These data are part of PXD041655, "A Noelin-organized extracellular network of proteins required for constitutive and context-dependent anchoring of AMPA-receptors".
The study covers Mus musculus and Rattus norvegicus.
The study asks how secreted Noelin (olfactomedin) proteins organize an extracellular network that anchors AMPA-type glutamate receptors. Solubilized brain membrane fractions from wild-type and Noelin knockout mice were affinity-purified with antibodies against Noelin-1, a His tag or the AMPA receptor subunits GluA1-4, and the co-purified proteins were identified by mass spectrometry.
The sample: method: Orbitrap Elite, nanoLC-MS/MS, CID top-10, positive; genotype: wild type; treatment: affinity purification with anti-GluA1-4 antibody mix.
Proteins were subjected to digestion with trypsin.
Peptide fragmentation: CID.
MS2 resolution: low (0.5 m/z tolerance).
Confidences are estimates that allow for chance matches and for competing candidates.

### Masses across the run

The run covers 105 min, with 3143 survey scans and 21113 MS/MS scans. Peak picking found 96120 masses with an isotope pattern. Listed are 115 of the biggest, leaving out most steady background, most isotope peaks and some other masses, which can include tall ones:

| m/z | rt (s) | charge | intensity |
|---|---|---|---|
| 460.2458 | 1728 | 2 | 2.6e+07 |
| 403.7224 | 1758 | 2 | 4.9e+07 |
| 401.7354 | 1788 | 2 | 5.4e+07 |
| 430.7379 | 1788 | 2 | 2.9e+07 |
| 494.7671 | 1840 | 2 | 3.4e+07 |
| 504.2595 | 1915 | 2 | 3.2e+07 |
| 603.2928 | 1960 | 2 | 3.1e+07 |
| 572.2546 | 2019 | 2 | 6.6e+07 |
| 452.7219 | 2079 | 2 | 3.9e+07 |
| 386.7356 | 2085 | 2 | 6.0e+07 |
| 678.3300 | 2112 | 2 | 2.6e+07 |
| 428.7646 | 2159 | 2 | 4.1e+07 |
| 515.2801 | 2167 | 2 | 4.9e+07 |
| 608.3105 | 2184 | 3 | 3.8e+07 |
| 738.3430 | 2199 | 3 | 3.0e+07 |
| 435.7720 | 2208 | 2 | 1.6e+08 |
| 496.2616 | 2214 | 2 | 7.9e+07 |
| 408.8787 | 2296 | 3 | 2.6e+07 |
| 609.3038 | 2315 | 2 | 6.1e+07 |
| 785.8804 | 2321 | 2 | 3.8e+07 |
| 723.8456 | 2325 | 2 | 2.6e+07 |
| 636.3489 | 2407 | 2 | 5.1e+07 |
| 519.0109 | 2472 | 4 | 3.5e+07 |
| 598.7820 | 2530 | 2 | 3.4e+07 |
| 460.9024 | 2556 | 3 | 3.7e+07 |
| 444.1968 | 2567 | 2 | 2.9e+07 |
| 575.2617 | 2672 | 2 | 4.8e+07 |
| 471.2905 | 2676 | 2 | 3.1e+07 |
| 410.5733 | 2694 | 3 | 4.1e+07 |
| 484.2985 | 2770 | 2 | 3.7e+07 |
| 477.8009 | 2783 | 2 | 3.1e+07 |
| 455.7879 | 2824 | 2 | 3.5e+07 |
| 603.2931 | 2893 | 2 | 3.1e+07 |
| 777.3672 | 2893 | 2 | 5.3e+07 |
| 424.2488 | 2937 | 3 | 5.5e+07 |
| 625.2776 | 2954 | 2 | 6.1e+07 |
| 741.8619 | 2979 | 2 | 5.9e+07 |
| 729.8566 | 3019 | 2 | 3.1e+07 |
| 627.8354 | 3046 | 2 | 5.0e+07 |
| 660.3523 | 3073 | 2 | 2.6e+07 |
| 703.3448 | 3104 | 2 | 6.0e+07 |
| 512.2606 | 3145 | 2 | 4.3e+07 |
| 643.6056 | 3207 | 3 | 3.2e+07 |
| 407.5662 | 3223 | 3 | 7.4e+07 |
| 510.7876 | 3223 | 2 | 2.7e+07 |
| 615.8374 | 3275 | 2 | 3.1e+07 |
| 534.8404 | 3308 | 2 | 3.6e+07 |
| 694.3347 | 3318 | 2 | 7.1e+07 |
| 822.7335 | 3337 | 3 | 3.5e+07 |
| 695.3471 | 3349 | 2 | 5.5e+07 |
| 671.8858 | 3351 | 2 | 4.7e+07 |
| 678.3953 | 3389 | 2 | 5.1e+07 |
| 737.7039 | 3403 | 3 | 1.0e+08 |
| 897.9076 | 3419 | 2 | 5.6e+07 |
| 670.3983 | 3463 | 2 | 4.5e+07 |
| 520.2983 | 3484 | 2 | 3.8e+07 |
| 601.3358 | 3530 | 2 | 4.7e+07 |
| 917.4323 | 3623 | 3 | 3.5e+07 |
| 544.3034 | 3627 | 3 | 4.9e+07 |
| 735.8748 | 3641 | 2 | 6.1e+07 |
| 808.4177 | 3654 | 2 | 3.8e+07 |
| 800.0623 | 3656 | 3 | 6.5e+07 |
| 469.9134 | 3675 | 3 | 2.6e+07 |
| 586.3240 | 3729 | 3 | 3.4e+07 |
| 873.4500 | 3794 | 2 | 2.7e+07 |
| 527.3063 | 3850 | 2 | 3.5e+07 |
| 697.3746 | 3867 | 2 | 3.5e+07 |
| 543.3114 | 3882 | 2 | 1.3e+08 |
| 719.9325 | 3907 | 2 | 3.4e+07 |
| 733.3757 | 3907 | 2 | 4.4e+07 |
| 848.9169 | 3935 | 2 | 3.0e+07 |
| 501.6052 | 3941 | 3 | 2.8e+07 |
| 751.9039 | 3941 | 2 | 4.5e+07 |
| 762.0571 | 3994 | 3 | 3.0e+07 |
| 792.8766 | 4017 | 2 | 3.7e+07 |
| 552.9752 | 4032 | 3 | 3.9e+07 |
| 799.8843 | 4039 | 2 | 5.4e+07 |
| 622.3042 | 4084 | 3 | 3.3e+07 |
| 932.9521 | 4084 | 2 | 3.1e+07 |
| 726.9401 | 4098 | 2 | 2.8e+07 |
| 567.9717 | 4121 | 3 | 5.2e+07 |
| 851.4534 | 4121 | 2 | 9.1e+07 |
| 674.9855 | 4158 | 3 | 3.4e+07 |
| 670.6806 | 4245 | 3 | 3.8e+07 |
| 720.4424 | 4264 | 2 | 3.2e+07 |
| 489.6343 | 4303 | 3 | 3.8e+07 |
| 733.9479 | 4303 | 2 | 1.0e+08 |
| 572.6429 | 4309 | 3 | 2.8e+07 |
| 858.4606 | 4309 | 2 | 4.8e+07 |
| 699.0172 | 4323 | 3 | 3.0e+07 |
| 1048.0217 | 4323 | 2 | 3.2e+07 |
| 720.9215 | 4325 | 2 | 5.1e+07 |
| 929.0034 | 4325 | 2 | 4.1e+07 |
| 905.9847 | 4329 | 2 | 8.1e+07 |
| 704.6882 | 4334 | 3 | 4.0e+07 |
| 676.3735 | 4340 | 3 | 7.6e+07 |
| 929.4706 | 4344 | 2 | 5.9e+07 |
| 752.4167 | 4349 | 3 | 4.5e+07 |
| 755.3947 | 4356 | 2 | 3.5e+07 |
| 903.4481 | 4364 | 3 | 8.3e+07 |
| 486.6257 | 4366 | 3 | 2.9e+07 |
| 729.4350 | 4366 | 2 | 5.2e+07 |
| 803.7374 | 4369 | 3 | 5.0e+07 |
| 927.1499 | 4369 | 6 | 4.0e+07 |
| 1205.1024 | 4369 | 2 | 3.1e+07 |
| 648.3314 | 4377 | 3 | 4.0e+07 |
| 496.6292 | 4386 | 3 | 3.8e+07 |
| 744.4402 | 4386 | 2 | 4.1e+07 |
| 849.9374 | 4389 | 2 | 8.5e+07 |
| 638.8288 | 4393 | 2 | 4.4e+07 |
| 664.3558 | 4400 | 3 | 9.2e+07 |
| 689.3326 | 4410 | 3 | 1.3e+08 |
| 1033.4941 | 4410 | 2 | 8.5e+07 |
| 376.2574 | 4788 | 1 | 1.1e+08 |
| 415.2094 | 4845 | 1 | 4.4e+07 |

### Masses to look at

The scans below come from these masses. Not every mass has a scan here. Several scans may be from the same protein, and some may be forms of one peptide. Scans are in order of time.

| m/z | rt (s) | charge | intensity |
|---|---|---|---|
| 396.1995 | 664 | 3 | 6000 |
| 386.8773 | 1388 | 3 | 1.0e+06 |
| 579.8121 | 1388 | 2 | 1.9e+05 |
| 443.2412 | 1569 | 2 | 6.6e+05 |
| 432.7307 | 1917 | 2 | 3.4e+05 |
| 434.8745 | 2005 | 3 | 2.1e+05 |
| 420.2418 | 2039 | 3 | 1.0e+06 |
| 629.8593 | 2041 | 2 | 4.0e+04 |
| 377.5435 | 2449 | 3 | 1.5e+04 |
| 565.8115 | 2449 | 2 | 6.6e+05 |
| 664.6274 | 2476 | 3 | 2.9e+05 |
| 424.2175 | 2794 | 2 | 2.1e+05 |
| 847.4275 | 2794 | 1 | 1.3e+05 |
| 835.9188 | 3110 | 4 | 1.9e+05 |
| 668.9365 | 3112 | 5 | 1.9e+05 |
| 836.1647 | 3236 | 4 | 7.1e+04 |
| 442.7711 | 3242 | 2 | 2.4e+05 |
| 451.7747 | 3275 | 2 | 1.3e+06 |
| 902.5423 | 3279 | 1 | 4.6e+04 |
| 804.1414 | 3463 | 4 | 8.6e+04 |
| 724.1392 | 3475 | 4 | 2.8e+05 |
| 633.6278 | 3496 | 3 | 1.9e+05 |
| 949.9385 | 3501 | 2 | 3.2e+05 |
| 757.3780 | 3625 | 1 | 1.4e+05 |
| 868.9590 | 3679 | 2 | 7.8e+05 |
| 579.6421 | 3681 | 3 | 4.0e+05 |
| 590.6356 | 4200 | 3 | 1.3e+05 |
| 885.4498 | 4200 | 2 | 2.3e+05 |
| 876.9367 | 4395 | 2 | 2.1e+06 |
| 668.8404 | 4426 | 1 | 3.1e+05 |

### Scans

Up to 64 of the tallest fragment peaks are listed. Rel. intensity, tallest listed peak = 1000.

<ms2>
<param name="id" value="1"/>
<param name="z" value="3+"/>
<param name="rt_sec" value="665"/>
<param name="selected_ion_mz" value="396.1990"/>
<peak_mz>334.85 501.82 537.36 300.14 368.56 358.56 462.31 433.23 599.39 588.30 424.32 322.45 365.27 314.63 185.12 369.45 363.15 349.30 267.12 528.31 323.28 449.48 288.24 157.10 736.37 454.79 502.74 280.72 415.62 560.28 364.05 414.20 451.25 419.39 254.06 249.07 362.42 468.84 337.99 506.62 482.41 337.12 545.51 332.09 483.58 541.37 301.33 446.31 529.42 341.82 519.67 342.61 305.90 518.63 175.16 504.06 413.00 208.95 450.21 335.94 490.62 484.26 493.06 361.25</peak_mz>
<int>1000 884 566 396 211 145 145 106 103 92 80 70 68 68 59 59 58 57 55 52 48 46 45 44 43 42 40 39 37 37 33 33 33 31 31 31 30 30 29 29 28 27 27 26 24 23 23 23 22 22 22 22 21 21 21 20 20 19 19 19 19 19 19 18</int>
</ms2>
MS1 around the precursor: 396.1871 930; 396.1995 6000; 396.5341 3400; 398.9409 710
Putative peptide: LAHEHHC(+71.04)LR (0.90)
Ions assigned:
  175.16 y1
  185.12 b2
  288.24 y2
  300.14 y4++
  334.85 y7+++
  358.56 y8+++
  368.56 y5++
  424.32 y6-H2O++
  433.23 y6++ or b4-H2O
  451.25 b4
  462.31 y3
  501.82 y7++
  537.36 y8++
  588.30 b5
  599.39 y4
  736.37 y5

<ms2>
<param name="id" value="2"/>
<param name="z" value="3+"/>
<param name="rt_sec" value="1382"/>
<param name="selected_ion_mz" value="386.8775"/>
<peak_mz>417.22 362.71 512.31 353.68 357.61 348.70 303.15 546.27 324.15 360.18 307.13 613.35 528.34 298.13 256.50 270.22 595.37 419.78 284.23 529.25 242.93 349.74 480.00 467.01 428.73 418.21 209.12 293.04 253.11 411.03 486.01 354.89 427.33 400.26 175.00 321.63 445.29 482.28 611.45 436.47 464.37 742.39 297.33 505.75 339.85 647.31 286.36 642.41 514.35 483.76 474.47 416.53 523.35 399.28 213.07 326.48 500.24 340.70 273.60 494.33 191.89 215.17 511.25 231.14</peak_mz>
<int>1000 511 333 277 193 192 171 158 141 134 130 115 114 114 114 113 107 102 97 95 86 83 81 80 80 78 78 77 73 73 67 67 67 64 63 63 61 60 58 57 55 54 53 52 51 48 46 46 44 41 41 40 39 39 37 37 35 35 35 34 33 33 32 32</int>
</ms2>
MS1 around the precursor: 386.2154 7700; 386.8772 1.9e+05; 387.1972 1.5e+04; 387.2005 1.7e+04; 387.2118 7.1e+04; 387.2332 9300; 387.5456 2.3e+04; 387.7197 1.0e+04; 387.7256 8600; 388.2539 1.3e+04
Putative peptide: LRLETENQR (0.99)
Ions assigned:
  270.22 b2
  273.60 y4++
  298.13 b5-H2O++
  303.15 y2
  307.13 b5++
  324.15 y5++
  362.71 b6-H2O++
  417.22 y3
  418.21 y3 isotope
  419.78 b7-H2O++
  428.73 b7++
  445.29 y7++
  494.33 b4-H2O
  512.31 b4
  523.35 y8++
  546.27 y4
  595.37 b5-H2O
  613.35 b5
  647.31 y5
  742.39 b6

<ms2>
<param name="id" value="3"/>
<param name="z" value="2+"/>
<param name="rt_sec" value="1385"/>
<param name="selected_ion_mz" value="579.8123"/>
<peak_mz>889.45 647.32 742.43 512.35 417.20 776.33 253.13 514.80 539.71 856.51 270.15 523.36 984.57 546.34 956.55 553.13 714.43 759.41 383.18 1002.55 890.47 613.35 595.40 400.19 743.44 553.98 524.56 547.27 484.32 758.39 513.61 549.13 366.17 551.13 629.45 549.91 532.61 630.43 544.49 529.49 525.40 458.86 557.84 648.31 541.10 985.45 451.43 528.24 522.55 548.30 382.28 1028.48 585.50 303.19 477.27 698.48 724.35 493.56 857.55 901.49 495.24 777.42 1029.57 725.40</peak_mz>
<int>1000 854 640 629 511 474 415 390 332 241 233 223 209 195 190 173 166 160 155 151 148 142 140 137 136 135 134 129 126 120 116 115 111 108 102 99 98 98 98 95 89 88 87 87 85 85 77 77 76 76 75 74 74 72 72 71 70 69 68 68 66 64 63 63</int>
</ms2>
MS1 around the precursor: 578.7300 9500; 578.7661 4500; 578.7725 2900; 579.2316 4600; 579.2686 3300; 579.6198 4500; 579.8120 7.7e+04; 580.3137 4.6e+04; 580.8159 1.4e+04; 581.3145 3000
The same neutral mass as scan 2, in a different charge state and at about the same time. Shared peaks include scan 2's b4, b5, b6, y2, y3, y4, y5 and y8++.
Putative peptide: LRLETENQR (0.99)
Ions assigned:
  253.13 b2-NH3
  270.15 b2
  303.19 y2
  366.17 b3-NH3
  383.18 b3
  400.19 y3-NH3
  417.20 y3
  495.24 b4-NH3
  512.35 b4
  523.36 y8++
  528.24 y4-H2O
  546.34 y4
  595.40 b5-H2O
  613.35 b5
  647.32 y5
  648.31 y5 isotope
  714.43 a6
  724.35 b6-H2O
  742.43 b6
  743.44 b6 isotope
  758.39 y6-H2O
  776.33 y6
  777.42 y6 isotope
  856.51 b7
  857.55 b7 isotope
  889.45 y7
  890.47 y7 isotope
  956.55 a8
  984.57 b8
  985.45 b8 isotope
  1028.48 y8-NH3

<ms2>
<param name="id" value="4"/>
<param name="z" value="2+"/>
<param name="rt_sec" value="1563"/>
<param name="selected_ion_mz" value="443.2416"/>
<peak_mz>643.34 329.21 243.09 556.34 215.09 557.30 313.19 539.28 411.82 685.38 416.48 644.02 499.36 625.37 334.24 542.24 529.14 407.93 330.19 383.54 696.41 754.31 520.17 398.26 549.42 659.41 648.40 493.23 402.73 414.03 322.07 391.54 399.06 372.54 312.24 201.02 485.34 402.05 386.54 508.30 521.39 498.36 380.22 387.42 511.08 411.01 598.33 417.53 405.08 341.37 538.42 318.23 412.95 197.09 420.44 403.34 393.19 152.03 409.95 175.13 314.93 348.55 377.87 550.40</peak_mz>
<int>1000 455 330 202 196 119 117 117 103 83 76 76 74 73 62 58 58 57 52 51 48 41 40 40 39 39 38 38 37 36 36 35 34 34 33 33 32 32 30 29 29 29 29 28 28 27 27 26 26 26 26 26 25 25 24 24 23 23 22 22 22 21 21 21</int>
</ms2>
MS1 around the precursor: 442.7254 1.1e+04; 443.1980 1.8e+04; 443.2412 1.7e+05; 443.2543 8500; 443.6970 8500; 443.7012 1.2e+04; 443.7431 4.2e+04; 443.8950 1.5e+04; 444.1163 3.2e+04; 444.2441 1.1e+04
Putative peptide: LESGGIPGR (0.99)
Ions assigned:
  175.13 y1
  215.09 a2 or y2-NH3
  243.09 b2
  313.19 b3-NH3 or y7-H2O++
  329.21 y3
  499.36 y5
  539.28 b6-H2O or y6-NH3
  556.34 y6
  625.37 y7-H2O
  643.34 y7

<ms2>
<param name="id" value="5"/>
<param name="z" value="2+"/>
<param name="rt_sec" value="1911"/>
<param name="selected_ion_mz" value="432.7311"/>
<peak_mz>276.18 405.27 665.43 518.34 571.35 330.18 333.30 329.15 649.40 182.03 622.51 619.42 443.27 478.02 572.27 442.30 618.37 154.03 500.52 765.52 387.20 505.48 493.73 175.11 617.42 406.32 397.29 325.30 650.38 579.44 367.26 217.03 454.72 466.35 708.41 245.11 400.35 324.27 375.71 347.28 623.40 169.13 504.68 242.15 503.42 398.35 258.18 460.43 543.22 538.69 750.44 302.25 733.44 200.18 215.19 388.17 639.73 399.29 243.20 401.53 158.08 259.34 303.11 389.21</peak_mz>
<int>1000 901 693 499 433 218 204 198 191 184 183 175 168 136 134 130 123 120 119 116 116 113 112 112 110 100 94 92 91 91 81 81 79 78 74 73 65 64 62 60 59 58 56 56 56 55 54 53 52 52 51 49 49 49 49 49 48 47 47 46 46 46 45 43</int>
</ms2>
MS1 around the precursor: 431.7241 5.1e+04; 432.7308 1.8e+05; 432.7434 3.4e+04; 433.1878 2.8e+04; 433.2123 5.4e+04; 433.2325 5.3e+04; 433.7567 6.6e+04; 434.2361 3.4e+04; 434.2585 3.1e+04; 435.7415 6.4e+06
Putative peptide: QAFLETR (0.98)
Ions assigned:
  158.08 y1-NH3
  175.11 y1
  182.03 b2-H2O
  200.18 b2
  258.18 y2-H2O
  276.18 y2
  329.15 b3-H2O
  330.18 b3-NH3
  333.30 y5++
  347.28 b3
  387.20 y3-H2O
  405.27 y3
  406.32 y3 isotope
  442.30 b4-H2O
  443.27 b4-NH3
  460.43 b4
  518.34 y4
  571.35 b5-H2O
  665.43 y5

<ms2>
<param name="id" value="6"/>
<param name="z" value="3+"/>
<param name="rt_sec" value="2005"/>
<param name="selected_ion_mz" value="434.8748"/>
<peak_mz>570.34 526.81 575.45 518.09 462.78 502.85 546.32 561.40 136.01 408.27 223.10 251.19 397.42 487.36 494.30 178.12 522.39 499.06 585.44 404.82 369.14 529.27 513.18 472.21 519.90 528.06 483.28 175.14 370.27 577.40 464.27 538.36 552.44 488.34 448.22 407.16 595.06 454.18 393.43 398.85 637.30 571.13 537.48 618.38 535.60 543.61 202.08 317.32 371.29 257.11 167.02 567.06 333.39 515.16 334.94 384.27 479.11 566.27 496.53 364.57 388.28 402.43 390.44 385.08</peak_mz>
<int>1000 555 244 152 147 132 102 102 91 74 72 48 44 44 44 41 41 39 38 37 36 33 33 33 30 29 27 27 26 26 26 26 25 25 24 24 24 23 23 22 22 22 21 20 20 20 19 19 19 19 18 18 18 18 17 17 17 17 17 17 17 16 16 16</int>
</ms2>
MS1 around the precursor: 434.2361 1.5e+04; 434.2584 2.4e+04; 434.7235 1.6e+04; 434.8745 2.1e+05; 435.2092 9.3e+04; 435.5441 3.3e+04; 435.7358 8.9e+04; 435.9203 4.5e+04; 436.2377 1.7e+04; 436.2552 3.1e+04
Putative peptide: YSQMRDEVFK (0.99)
Ions assigned:
  136.01 Imm-Y
  223.10 a2
  251.19 b2
  462.78 y7++
  518.09 y8-H2O++ or y8-NH3++
  522.39 y4
  526.81 y8++
  561.40 y9-H2O++
  570.34 y9++
  637.30 y5

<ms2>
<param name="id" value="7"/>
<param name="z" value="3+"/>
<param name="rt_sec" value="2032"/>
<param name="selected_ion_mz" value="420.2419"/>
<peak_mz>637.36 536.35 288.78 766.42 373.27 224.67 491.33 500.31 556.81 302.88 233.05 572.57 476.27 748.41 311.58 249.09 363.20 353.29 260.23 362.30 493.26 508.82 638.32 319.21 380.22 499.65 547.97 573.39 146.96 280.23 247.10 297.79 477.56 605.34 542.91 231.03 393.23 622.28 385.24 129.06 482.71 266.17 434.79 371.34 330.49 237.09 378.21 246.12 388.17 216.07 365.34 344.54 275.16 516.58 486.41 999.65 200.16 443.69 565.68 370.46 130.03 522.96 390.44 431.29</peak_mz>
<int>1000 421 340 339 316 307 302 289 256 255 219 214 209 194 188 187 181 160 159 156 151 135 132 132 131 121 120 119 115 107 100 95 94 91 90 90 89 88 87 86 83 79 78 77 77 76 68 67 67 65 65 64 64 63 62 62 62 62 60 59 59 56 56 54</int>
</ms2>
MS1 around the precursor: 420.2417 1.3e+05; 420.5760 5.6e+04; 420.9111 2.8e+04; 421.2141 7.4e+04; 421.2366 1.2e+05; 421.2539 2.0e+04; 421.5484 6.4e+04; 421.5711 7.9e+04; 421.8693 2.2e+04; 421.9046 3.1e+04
Putative peptide: KHNIETYLIK (0.99)
Ions assigned:
  129.06 y1-H2O
  146.96 y1
  247.10 b4++
  249.09 b2-NH3
  260.23 y2
  266.17 b2
  302.88 b5-H2O++
  311.58 b5++
  319.21 y5++
  353.29 b6-H2O++
  362.30 b6++
  363.20 b3-NH3
  373.27 y3
  380.22 b3
  431.29 y7-H2O++
  434.79 b7-H2O++
  443.69 b7++
  476.27 b4-NH3
  491.33 b8-H2O++
  493.26 b4
  500.31 b8++
  536.35 y4
  547.97 b9-H2O++
  556.81 b9++ or y9-H2O++
  565.68 y9++
  622.28 b5
  637.36 y5
  638.32 y5 isotope
  748.41 y6-H2O
  766.42 y6
  999.65 b8

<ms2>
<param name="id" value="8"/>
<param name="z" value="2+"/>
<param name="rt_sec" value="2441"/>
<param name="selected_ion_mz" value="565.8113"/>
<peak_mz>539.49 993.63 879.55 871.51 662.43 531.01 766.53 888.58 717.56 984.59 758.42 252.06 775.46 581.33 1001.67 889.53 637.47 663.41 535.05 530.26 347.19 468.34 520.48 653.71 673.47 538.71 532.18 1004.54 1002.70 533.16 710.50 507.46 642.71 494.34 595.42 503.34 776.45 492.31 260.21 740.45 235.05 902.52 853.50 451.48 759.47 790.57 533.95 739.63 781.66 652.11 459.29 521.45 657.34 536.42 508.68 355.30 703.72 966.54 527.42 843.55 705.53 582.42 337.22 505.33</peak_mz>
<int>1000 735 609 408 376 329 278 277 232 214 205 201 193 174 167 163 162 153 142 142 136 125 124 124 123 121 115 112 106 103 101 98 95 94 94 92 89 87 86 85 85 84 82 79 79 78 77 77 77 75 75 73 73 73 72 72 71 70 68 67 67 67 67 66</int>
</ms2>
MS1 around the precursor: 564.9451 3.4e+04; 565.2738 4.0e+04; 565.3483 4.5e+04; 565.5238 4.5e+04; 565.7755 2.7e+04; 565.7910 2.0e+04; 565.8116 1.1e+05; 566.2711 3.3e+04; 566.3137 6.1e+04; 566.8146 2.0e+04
Against scan 7, this peptide measures about 128.10 Da lighter. Recurring here: scan 7's y2, y4, y5 and y6. Shifted by that mass: that scan's b3 to 252.06 (b2 here), b5 to 494.34 (b4 here), b8 to 871.51 (b7 here).
Putative peptide: HNIETYLIK (0.99)
Ions assigned:
  235.05 b2-NH3
  252.06 b2
  260.21 y2
  337.22 a3
  347.19 b3-H2O
  355.30 y3-H2O
  494.34 b4
  536.42 y4
  595.42 b5
  637.47 y5
  740.45 b6-H2O
  758.42 b6
  759.47 b6 isotope
  766.53 y6
  843.55 a7
  853.50 b7-H2O
  871.51 b7
  879.55 y7
  966.54 b8-H2O
  984.59 b8
  993.63 y8

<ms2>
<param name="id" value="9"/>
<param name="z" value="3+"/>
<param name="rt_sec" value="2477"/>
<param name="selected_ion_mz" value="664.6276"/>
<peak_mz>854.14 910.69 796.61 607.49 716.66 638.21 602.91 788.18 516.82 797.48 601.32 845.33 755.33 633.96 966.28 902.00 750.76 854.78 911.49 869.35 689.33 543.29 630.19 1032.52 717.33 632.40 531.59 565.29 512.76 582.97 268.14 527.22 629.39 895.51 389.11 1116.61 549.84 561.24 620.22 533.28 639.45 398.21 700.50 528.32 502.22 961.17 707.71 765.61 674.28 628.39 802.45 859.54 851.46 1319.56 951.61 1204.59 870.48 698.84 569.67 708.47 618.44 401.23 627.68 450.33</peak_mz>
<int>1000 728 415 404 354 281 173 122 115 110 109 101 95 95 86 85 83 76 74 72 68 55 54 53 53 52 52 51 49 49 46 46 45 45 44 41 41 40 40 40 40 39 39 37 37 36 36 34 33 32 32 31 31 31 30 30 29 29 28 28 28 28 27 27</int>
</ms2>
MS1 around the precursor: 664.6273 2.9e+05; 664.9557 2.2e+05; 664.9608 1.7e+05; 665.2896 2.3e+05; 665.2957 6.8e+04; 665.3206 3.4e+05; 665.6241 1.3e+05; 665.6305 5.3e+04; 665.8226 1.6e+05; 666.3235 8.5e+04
Putative peptide: ATLDC(+57.02)LNGDYNVEEGHGK (0.99)
Ions assigned:
  268.14 b3-H2O
  398.21 y4
  401.23 b4
  516.82 y9++
  527.22 y5
  561.24 b5
  601.32 y16-H2O+++
  602.91 y11++
  607.49 y16+++
  638.21 y6-H2O
  674.28 b6
  716.66 y13++
  755.33 y7
  788.18 b7
  796.61 y14++
  845.33 b8
  854.14 y15++
  869.35 y8
  870.48 y8 isotope
  910.69 y16++
  1032.52 y9
  1204.59 y11
  1319.56 b12-NH3

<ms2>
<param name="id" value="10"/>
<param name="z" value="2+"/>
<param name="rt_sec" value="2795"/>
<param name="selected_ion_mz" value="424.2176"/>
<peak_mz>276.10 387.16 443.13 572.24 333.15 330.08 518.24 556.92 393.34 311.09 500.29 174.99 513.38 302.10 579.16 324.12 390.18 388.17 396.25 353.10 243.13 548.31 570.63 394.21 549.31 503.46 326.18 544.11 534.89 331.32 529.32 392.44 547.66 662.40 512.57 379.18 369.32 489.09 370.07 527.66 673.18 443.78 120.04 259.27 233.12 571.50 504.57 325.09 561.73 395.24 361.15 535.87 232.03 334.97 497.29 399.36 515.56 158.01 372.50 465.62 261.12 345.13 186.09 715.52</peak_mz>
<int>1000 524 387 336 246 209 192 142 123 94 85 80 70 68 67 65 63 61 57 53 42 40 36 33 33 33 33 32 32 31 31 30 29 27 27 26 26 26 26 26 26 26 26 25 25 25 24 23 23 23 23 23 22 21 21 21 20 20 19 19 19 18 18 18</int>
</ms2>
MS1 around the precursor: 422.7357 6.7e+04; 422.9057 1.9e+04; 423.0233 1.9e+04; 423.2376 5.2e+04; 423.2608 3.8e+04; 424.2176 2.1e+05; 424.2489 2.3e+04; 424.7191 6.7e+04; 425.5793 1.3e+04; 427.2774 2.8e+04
Relative to scan 5, the neutral mass is about 17.03 Da lighter. The peaks in common include scan 5's y1, y2, y4 and y5++. Moved by the same mass: that scan's b3 to 330.08, b4 to 443.13.
Putative peptide: (-17.03)-QAFLETR (0.95)
Ions assigned:
  120.04 Imm-F
  158.01 y1-NH3
  174.99 y1
  276.10 y2
  302.10 a3
  330.08 b3
  333.15 y5++
  387.16 y3-H2O
  443.13 b4
  500.29 y4-H2O
  518.24 y4
  572.24 b5
  673.18 b6

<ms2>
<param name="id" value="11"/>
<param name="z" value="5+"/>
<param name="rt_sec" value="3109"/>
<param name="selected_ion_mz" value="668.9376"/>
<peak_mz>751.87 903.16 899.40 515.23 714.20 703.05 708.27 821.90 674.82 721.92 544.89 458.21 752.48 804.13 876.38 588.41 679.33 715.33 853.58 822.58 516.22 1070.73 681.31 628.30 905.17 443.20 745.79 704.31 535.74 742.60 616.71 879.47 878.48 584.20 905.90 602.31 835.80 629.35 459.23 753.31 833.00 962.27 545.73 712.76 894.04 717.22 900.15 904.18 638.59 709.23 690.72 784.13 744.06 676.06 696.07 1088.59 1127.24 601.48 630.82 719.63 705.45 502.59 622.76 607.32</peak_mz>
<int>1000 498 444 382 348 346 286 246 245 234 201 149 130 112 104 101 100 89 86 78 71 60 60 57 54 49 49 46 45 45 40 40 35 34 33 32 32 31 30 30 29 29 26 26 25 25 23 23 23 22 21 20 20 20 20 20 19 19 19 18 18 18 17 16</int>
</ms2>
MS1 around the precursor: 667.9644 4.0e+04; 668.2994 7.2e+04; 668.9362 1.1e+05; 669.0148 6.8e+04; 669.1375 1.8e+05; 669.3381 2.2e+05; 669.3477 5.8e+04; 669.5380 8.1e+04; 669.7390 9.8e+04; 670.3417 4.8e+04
Putative peptide: KASNPAGSGPNHHAPQLSSDSVLPLYSLGPGER (0.90)
Ions assigned:
  458.21 y4
  459.23 y4 isotope
  515.23 y5
  516.22 y5 isotope
  544.89 y10++
  714.20 b22+++
  751.87 b23+++ or y14++
  821.90 b25+++
  833.00 b17++
  876.38 b18++ or b26+++
  878.48 y8

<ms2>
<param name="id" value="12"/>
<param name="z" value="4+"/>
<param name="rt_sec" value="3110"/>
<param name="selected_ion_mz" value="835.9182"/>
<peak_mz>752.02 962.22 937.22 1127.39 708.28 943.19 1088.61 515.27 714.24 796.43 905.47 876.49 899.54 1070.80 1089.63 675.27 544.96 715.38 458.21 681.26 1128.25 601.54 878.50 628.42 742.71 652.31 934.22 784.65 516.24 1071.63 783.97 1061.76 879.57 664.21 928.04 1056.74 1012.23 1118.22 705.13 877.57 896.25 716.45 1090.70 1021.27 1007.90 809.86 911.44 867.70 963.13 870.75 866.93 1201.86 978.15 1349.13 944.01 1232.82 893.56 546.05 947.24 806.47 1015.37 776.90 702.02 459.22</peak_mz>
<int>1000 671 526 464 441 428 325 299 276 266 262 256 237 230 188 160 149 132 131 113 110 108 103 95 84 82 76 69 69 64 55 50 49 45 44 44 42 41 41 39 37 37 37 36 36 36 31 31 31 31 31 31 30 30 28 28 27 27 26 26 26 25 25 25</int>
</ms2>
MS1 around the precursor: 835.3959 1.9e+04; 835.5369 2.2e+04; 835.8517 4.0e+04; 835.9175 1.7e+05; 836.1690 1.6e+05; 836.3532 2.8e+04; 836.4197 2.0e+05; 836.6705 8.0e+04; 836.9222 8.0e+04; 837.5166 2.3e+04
Same neutral mass as scan 11, at another charge and at about the same time. The peaks in common include that scan's b22+++, y4, y5, y8 and y10++.
Putative peptide: KASNPAGSGPNHHAPQLSSDSVLPLYSLGPGER (0.99)
Ions assigned:
  458.21 y4
  459.22 y4 isotope
  515.27 y5
  516.24 y5 isotope
  544.96 y10++
  601.54 y11++
  628.42 y6 or b13++
  652.31 b20+++
  681.26 b21+++
  714.24 b22+++
  715.38 y7
  716.45 y7 isotope
  752.02 y14++ or b23+++
  876.49 b18++
  878.50 y8
  879.57 y8 isotope
  905.47 b27+++
  943.19 b28+++
  962.22 b29+++
  1070.80 b22++
  1088.61 y10
  1089.63 y10 isotope
  1127.39 b23++

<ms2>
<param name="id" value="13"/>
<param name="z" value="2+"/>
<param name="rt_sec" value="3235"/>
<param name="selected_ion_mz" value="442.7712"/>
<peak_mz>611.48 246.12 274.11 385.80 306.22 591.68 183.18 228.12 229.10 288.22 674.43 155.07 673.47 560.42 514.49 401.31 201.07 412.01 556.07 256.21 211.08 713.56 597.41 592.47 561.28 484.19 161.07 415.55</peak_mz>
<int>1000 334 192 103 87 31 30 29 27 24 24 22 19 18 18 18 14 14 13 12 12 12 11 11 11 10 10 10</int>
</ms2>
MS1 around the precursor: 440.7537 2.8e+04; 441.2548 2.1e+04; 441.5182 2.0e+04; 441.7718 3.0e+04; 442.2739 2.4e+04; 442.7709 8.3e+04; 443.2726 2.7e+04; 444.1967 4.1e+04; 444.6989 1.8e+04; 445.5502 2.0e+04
Putative peptide: C(+57.02)LPLILR (0.99)
Ions assigned:
  246.12 a2
  274.11 b2
  288.22 y2
  306.22 y5++
  401.31 y3
  597.41 b5
  611.48 y5

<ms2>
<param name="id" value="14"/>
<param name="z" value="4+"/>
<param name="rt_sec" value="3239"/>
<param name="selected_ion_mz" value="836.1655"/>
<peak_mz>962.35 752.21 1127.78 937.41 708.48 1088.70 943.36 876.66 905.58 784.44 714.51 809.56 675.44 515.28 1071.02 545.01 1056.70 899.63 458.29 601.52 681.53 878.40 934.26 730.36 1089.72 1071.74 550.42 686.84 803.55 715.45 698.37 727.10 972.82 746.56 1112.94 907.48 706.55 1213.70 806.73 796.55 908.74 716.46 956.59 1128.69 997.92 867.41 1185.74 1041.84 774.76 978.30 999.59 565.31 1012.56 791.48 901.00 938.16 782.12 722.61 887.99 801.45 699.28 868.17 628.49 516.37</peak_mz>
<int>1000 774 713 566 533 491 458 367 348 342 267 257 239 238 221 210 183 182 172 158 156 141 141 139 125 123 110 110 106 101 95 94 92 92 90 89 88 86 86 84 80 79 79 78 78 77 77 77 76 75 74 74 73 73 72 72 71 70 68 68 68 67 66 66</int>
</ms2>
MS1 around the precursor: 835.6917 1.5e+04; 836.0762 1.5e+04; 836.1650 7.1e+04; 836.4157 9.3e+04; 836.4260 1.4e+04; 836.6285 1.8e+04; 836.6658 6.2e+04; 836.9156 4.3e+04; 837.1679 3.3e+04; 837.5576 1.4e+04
Putative peptide: KASN(+0.98)PAGSGPNHHAPQLSSDSVLPLYSLGPGER (0.50); else KASNPAGSGPN(+0.98)HHAPQLSSDSVLPLYSLGPGER (0.30); else KASNPAGSGPNHHAPQ(+0.98)LSSDSVLPLYSLGPGER (0.15)
Ions assigned, taking the likeliest candidate:
  458.29 y4
  515.28 y5
  516.37 y5 isotope
  545.01 y10++
  601.52 y11++
  628.49 y6
  681.53 b21+++
  698.37 y7-NH3
  714.51 b8 or b22+++
  752.21 b23+++ or y14++
  784.44 b24+++
  876.66 b26+++ or b18++
  878.40 y8
  905.58 b27+++
  943.36 b28+++
  962.35 b29+++
  978.30 b20++
  1012.56 b21-H2O++
  1056.70 b32+++
  1071.02 b22++
  1088.70 y10
  1089.72 y10 isotope
  1127.78 b23++

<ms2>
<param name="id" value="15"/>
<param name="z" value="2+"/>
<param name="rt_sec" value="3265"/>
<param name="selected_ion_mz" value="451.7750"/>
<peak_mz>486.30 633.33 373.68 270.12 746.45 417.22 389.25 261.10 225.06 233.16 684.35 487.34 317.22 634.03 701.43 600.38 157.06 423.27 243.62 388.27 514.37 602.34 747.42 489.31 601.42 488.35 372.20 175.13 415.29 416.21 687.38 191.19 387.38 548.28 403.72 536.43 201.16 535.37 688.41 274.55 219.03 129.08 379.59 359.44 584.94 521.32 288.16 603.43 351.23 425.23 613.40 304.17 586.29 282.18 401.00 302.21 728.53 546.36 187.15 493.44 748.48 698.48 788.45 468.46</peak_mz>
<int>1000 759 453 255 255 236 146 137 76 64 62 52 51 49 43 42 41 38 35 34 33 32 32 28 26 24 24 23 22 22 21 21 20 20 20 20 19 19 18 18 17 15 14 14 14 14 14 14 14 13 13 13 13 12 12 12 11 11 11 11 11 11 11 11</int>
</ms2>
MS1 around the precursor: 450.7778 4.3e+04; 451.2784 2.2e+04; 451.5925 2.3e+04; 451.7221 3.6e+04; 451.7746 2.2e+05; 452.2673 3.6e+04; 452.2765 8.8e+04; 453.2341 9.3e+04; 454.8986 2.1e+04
Putative peptide: GVIFPTLR (0.99)
Ions assigned:
  175.13 y1
  243.62 y4++
  270.12 b3
  317.22 y5++
  372.20 y3-NH3
  373.68 y6++
  389.25 y3
  417.22 b4
  423.27 y7++
  486.30 y4
  487.34 y4 isotope
  514.37 b5
  633.33 y5
  746.45 y6
  747.42 y6 isotope

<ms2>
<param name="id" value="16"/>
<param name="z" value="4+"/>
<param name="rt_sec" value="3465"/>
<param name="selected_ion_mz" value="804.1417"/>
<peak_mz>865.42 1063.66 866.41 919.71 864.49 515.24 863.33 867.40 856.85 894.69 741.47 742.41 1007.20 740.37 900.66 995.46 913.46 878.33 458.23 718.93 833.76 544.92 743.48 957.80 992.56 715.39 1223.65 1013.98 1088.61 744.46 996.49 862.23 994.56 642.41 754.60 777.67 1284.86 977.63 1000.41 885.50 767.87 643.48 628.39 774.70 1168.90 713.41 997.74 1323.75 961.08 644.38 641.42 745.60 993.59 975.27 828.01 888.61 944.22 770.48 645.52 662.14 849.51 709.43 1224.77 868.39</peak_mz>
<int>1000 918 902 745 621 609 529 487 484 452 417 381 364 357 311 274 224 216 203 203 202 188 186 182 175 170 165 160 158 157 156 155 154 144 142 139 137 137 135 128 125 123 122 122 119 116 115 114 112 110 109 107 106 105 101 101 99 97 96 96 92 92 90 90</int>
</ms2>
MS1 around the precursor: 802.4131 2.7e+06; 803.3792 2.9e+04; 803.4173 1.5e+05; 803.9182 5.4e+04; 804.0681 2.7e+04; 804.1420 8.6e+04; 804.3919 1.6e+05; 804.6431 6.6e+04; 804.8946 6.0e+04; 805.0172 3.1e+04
Putative peptide: ASNPAGSGPN(+0.98)HHAPQLSSDSVLPLYSLGPGER (0.35); else ASN(+0.98)PAGSGPNHHAPQLSSDSVLPLYSLGPGER (0.25); else ASNPAGSGPNHHAPQ(+0.98)LSSDSVLPLYSLGPGER (0.15); else other (0.25)
Ions assigned, taking the likeliest candidate:
  458.23 y4
  515.24 y5
  544.92 y10++
  628.39 y6
  642.41 b8
  715.39 y7
  856.85 b18++
  878.33 y8
  900.66 b27+++
  919.71 b28+++
  957.80 b20++
  1007.20 b21++
  1063.66 b22++
  1088.61 y10
  1168.90 b24++

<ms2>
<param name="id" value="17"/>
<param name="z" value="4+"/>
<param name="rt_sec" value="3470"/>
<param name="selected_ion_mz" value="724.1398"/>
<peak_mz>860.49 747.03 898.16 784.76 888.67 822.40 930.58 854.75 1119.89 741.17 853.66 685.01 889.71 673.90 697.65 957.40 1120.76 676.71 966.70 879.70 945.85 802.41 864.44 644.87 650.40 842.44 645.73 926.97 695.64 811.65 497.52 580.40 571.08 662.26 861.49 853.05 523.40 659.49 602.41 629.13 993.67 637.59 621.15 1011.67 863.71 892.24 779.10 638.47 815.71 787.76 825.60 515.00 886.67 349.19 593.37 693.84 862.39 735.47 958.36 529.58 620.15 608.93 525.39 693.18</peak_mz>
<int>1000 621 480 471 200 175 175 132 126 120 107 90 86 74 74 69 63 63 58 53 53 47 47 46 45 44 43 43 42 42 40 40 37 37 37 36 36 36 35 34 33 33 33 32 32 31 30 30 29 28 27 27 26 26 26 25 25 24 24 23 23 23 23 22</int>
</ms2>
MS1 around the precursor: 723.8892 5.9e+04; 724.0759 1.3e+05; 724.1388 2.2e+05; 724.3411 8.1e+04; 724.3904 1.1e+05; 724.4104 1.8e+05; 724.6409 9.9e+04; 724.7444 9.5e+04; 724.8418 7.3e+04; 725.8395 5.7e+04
Putative peptide: NSINLLPNHLAQALHVQSGPEEINKR with an M+1 precursor (0.98)
Ions assigned:
  659.49 y5
  685.01 b13-H2O++
  747.03 y20+++
  784.76 y21+++
  822.40 y22+++
  853.66 y15++
  860.49 y23+++
  898.16 y24+++
  1119.89 y20++

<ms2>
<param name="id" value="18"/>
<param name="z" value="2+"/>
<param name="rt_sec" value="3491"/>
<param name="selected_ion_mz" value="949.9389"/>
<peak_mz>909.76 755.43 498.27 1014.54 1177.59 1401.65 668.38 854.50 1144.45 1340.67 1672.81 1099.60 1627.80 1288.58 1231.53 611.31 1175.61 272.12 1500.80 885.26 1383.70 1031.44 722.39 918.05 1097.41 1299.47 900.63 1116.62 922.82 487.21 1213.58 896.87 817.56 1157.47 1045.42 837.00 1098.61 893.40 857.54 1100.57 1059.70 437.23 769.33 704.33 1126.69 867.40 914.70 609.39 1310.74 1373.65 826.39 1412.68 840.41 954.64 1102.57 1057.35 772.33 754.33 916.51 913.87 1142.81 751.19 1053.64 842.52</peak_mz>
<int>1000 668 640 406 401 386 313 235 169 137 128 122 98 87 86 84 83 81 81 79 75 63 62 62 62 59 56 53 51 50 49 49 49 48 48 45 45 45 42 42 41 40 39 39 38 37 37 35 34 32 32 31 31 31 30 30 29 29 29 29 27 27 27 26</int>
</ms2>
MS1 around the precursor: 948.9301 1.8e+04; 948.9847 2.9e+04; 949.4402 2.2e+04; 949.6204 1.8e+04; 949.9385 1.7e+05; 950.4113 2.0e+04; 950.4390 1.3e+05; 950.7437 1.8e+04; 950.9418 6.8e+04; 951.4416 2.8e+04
Putative peptide: ILGDC(+57.02)YYC(+57.02)VSGLPEPR (0.99)
Ions assigned:
  272.12 y2
  498.27 y4
  611.31 y5
  668.38 y6
  704.33 b6-H2O
  722.39 b6
  755.43 y7
  837.00 y14++
  854.50 y8
  857.54 a7
  867.40 b7-H2O
  885.26 b7
  893.40 y15++
  1014.54 y9
  1045.42 b8
  1144.45 b9
  1177.59 y10
  1213.58 b10-H2O
  1231.53 b10
  1288.58 b11
  1340.67 y11
  1373.65 a12
  1383.70 b12-H2O
  1401.65 b12
  1500.80 y12
  1627.80 b14
  1672.81 y14

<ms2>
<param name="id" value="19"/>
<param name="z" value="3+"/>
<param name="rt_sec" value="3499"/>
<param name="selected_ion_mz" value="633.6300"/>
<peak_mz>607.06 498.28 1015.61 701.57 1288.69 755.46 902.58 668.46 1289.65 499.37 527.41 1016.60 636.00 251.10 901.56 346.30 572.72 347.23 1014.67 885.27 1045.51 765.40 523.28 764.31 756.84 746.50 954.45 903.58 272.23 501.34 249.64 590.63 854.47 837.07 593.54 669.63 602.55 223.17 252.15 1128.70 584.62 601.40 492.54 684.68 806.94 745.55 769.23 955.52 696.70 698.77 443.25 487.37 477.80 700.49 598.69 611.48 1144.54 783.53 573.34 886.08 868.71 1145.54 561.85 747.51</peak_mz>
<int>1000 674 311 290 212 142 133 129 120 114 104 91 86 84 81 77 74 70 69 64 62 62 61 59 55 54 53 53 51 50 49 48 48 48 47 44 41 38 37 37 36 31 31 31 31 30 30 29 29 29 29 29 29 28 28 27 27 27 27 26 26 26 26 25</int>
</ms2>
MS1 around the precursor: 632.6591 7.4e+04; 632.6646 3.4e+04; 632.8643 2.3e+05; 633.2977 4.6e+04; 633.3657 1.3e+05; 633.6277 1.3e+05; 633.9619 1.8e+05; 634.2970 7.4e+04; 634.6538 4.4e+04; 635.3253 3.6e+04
The same neutral mass as scan 18, in a different charge state and at about the same time. Shared peaks include scan 18's b11, y2, y4, y5, y6, y7, y9 and y14++.
Putative peptide: ILGDC(+57.02)YYC(+57.02)VSGLPEPR (0.99)
Ions assigned:
  272.23 y2
  498.28 y4
  499.37 y4 isotope
  523.28 b8++
  607.06 b10-H2O++
  611.48 y5
  636.00 b11-H2O++
  668.46 y6
  669.63 y6 isotope
  701.57 b12++
  755.46 y7
  837.07 y14++
  1014.67 y9
  1045.51 b8
  1144.54 b9
  1288.69 b11
  1289.65 b11 isotope

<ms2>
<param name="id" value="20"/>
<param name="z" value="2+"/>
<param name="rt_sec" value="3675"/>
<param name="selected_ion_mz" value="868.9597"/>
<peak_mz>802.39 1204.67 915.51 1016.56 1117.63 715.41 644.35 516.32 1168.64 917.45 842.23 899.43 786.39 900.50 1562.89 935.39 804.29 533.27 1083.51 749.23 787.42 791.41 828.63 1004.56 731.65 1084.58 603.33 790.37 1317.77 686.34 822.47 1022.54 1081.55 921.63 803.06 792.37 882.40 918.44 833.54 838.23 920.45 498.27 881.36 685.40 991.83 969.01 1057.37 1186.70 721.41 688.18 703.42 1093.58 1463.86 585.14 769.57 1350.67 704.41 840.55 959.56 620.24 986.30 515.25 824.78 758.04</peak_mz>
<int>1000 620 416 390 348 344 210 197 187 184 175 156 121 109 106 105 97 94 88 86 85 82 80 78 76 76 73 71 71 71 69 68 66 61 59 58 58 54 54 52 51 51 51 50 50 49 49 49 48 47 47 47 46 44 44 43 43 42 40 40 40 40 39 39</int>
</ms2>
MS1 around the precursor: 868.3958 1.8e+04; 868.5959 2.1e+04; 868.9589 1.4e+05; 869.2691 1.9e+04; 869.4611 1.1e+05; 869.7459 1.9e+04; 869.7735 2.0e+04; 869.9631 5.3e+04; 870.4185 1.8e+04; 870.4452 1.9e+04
Putative peptide: GFTNLSTTLSAQELVR (0.99)
Ions assigned:
  498.27 y4-H2O
  515.25 b5-H2O
  516.32 y4
  533.27 b5
  603.33 b6-NH3
  620.24 b6
  644.35 y5
  703.42 b7-H2O
  715.41 y6
  721.41 b7
  802.39 y7
  804.29 b8-H2O
  822.47 b8
  840.55 y15++
  915.51 y8
  917.45 b9-H2O
  935.39 b9
  1004.56 b10-H2O
  1016.56 y9
  1022.54 b10
  1093.58 b11
  1117.63 y10
  1186.70 y11-H2O
  1204.67 y11
  1317.77 y12
  1350.67 b13
  1463.86 b14
  1562.89 b15

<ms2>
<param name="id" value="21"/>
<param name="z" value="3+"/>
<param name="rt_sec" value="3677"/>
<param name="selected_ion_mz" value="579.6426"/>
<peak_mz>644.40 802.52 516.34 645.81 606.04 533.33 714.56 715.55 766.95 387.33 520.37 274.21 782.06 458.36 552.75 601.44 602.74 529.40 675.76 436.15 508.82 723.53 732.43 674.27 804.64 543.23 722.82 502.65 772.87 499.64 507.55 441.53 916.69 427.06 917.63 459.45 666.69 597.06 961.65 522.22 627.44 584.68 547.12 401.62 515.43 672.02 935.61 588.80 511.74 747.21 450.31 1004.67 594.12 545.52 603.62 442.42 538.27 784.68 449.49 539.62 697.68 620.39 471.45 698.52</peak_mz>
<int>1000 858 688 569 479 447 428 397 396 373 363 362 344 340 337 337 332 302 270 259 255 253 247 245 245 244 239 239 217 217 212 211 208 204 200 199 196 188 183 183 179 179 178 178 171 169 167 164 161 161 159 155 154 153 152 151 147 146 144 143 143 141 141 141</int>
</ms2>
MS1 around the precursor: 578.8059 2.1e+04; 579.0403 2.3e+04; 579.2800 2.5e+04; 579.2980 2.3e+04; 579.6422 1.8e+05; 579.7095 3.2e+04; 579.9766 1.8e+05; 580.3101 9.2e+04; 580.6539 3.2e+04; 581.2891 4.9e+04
Same neutral mass as scan 20, in a different charge state and at about the same time. Shared peaks include scan 20's b5, b6, b9, y4, y5 and y7.
Putative peptide: GFTNLSTTLSAQELVR (0.99)
Ions assigned:
  274.21 y2
  387.33 y3
  458.36 y8++
  508.82 y9++
  511.74 b10++
  516.34 y4
  533.33 b5
  602.74 y11++
  620.39 b6
  627.44 y5-NH3
  644.40 y5
  723.53 b14-H2O++
  732.43 b14++
  766.95 y14++
  782.06 b15++
  802.52 y7
  935.61 b9

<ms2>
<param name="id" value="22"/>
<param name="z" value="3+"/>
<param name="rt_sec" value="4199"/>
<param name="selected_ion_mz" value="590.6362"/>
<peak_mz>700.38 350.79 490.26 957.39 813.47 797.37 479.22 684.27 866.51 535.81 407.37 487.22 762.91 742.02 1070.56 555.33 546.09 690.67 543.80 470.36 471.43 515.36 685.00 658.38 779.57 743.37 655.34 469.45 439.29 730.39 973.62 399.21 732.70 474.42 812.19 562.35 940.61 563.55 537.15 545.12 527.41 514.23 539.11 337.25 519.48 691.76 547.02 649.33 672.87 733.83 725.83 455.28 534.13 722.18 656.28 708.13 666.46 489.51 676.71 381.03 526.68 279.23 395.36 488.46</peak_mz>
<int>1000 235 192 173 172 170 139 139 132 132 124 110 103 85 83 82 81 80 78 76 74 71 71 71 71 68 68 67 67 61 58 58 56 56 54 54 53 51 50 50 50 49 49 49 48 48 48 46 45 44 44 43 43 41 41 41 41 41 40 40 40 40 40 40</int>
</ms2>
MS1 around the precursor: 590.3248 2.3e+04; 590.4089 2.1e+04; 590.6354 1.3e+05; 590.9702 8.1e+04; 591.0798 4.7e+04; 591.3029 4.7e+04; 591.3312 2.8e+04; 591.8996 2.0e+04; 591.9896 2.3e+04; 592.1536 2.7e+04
Putative peptide: QPEESLLC(+57.02)LPEDIVK (0.90)
Ions assigned:
  350.79 y6++
  407.37 y7++
  474.42 y4
  479.22 b8++
  487.22 y8++
  535.81 b9++
  543.80 y9++
  684.27 b6
  700.38 y6
  762.91 b13++
  797.37 b7
  813.47 y7
  957.39 b8
  973.62 y8
  1070.56 b9

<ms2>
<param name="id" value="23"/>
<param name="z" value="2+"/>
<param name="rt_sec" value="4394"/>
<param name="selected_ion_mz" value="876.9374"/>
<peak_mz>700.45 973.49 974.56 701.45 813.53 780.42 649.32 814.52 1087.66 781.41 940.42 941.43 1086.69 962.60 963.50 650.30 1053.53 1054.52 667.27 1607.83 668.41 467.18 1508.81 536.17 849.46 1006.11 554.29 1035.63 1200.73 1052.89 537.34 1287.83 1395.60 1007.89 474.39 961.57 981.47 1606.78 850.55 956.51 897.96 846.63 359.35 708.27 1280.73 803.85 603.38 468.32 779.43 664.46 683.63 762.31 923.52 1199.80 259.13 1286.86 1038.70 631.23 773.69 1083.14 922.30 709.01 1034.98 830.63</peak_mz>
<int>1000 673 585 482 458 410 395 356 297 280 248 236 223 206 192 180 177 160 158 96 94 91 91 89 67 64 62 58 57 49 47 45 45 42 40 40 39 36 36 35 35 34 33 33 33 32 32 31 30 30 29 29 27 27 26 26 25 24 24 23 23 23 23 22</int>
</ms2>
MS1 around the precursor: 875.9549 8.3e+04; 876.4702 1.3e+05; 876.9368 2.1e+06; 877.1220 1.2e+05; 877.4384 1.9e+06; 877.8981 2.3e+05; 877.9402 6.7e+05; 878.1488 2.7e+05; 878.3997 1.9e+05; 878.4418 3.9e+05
Compared with scan 22, this peptide measures about 17.03 Da lighter. The peaks in common include that scan's y4, y6, y7 and y8. Shifted by that mass: that scan's b6 to 667.27, b7 to 780.42, b8 to 940.42, b9 to 1053.53.
Putative peptide: (-17.03)-QPEESLLC(+57.02)LPEDIVK (0.99)
Ions assigned:
  359.35 y3
  467.18 b4
  468.32 b4 isotope
  474.39 y4
  536.17 b5-H2O
  554.29 b5
  603.38 y5
  649.32 b6-H2O
  667.27 b6
  700.45 y6
  701.45 y6 isotope
  762.31 b7-H2O
  780.42 b7
  813.53 y7
  923.52 b8-NH3
  940.42 b8
  956.51 y8-NH3
  973.49 y8
  1035.63 b9-H2O
  1053.53 b9
  1086.69 y9
  1199.80 y10
  1286.86 y11
  1606.78 b14

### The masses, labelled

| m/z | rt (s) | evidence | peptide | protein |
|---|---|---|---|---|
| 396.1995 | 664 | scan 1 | LAHEHHC(+71.04)LR | Adcy8 |
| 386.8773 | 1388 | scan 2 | LRLETENQR | Adcy8 |
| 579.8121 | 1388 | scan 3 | LRLETENQR | Adcy8 |
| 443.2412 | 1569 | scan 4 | LESGGIPGR | Adcy8 |
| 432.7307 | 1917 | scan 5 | QAFLETR | Adcy8 |
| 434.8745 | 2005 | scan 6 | YSQMRDEVFK | Adcy8 |
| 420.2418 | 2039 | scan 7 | KHNIETYLIK | Adcy8 |
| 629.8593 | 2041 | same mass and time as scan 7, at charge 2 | KHNIETYLIK | Adcy8 |
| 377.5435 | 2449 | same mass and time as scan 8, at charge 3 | HNIETYLIK | Adcy8 |
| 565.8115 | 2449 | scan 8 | HNIETYLIK | Adcy8 |
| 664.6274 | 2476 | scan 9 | ATLDC(+57.02)LNGDYNVEEGHGK | Adcy8 |
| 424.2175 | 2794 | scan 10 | (-17.03)-QAFLETR | Adcy8 |
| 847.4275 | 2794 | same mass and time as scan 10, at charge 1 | (-17.03)-QAFLETR | Adcy8 |
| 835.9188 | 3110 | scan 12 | KASNPAGSGPNHHAPQLSSDSVLPLYSLGPGER | Adcy8 |
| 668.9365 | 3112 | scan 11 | KASNPAGSGPNHHAPQLSSDSVLPLYSLGPGER | Adcy8 |
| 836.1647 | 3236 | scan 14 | KASN(+0.98)PAGSGPNHHAPQLSSDSVLPLYSLGPGER (site uncertain) | Adcy8 |
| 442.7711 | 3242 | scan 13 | C(+57.02)LPLILR | Adcy8 |
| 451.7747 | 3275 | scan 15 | GVIFPTLR | Adcy8 |
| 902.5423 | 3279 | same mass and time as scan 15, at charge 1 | GVIFPTLR | Adcy8 |
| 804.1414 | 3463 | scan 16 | ASNPAGSGPN(+0.98)HHAPQLSSDSVLPLYSLGPGER (only a guess) | Adcy8, if the peptide is right |
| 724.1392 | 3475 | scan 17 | NSINLLPNHLAQALHVQSGPEEINKR with an M+1 precursor | Adcy8 |
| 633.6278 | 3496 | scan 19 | ILGDC(+57.02)YYC(+57.02)VSGLPEPR | Adcy8 |
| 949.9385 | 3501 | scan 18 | ILGDC(+57.02)YYC(+57.02)VSGLPEPR | Adcy8 |
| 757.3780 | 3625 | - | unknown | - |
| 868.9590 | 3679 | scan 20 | GFTNLSTTLSAQELVR | Adcy8 |
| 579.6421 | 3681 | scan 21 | GFTNLSTTLSAQELVR | Adcy8 |
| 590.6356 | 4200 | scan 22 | QPEESLLC(+57.02)LPEDIVK | Adcy8 |
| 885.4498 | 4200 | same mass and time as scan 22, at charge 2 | QPEESLLC(+57.02)LPEDIVK | Adcy8 |
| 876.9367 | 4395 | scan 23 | (-17.03)-QPEESLLC(+57.02)LPEDIVK | Adcy8 |
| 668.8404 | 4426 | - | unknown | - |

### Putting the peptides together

- Scans 1, 2, 3, 4, 5, 6, 7, 8, 9, 10, 11, 12, 13, 14, 15, 17, 18, 19, 20, 21, 22 and 23: 15 peptides of Adenylate cyclase type 8 (Adcy8, P97490). These scans cover residues 65-97, 149-156, 346-352, 359-367, 420-435, 447-455, 458-473, 538-546, 552-569, 577-601, 643-668, 702-711 and 764-770 of its 1249 residues. Scan 16 may belong here too.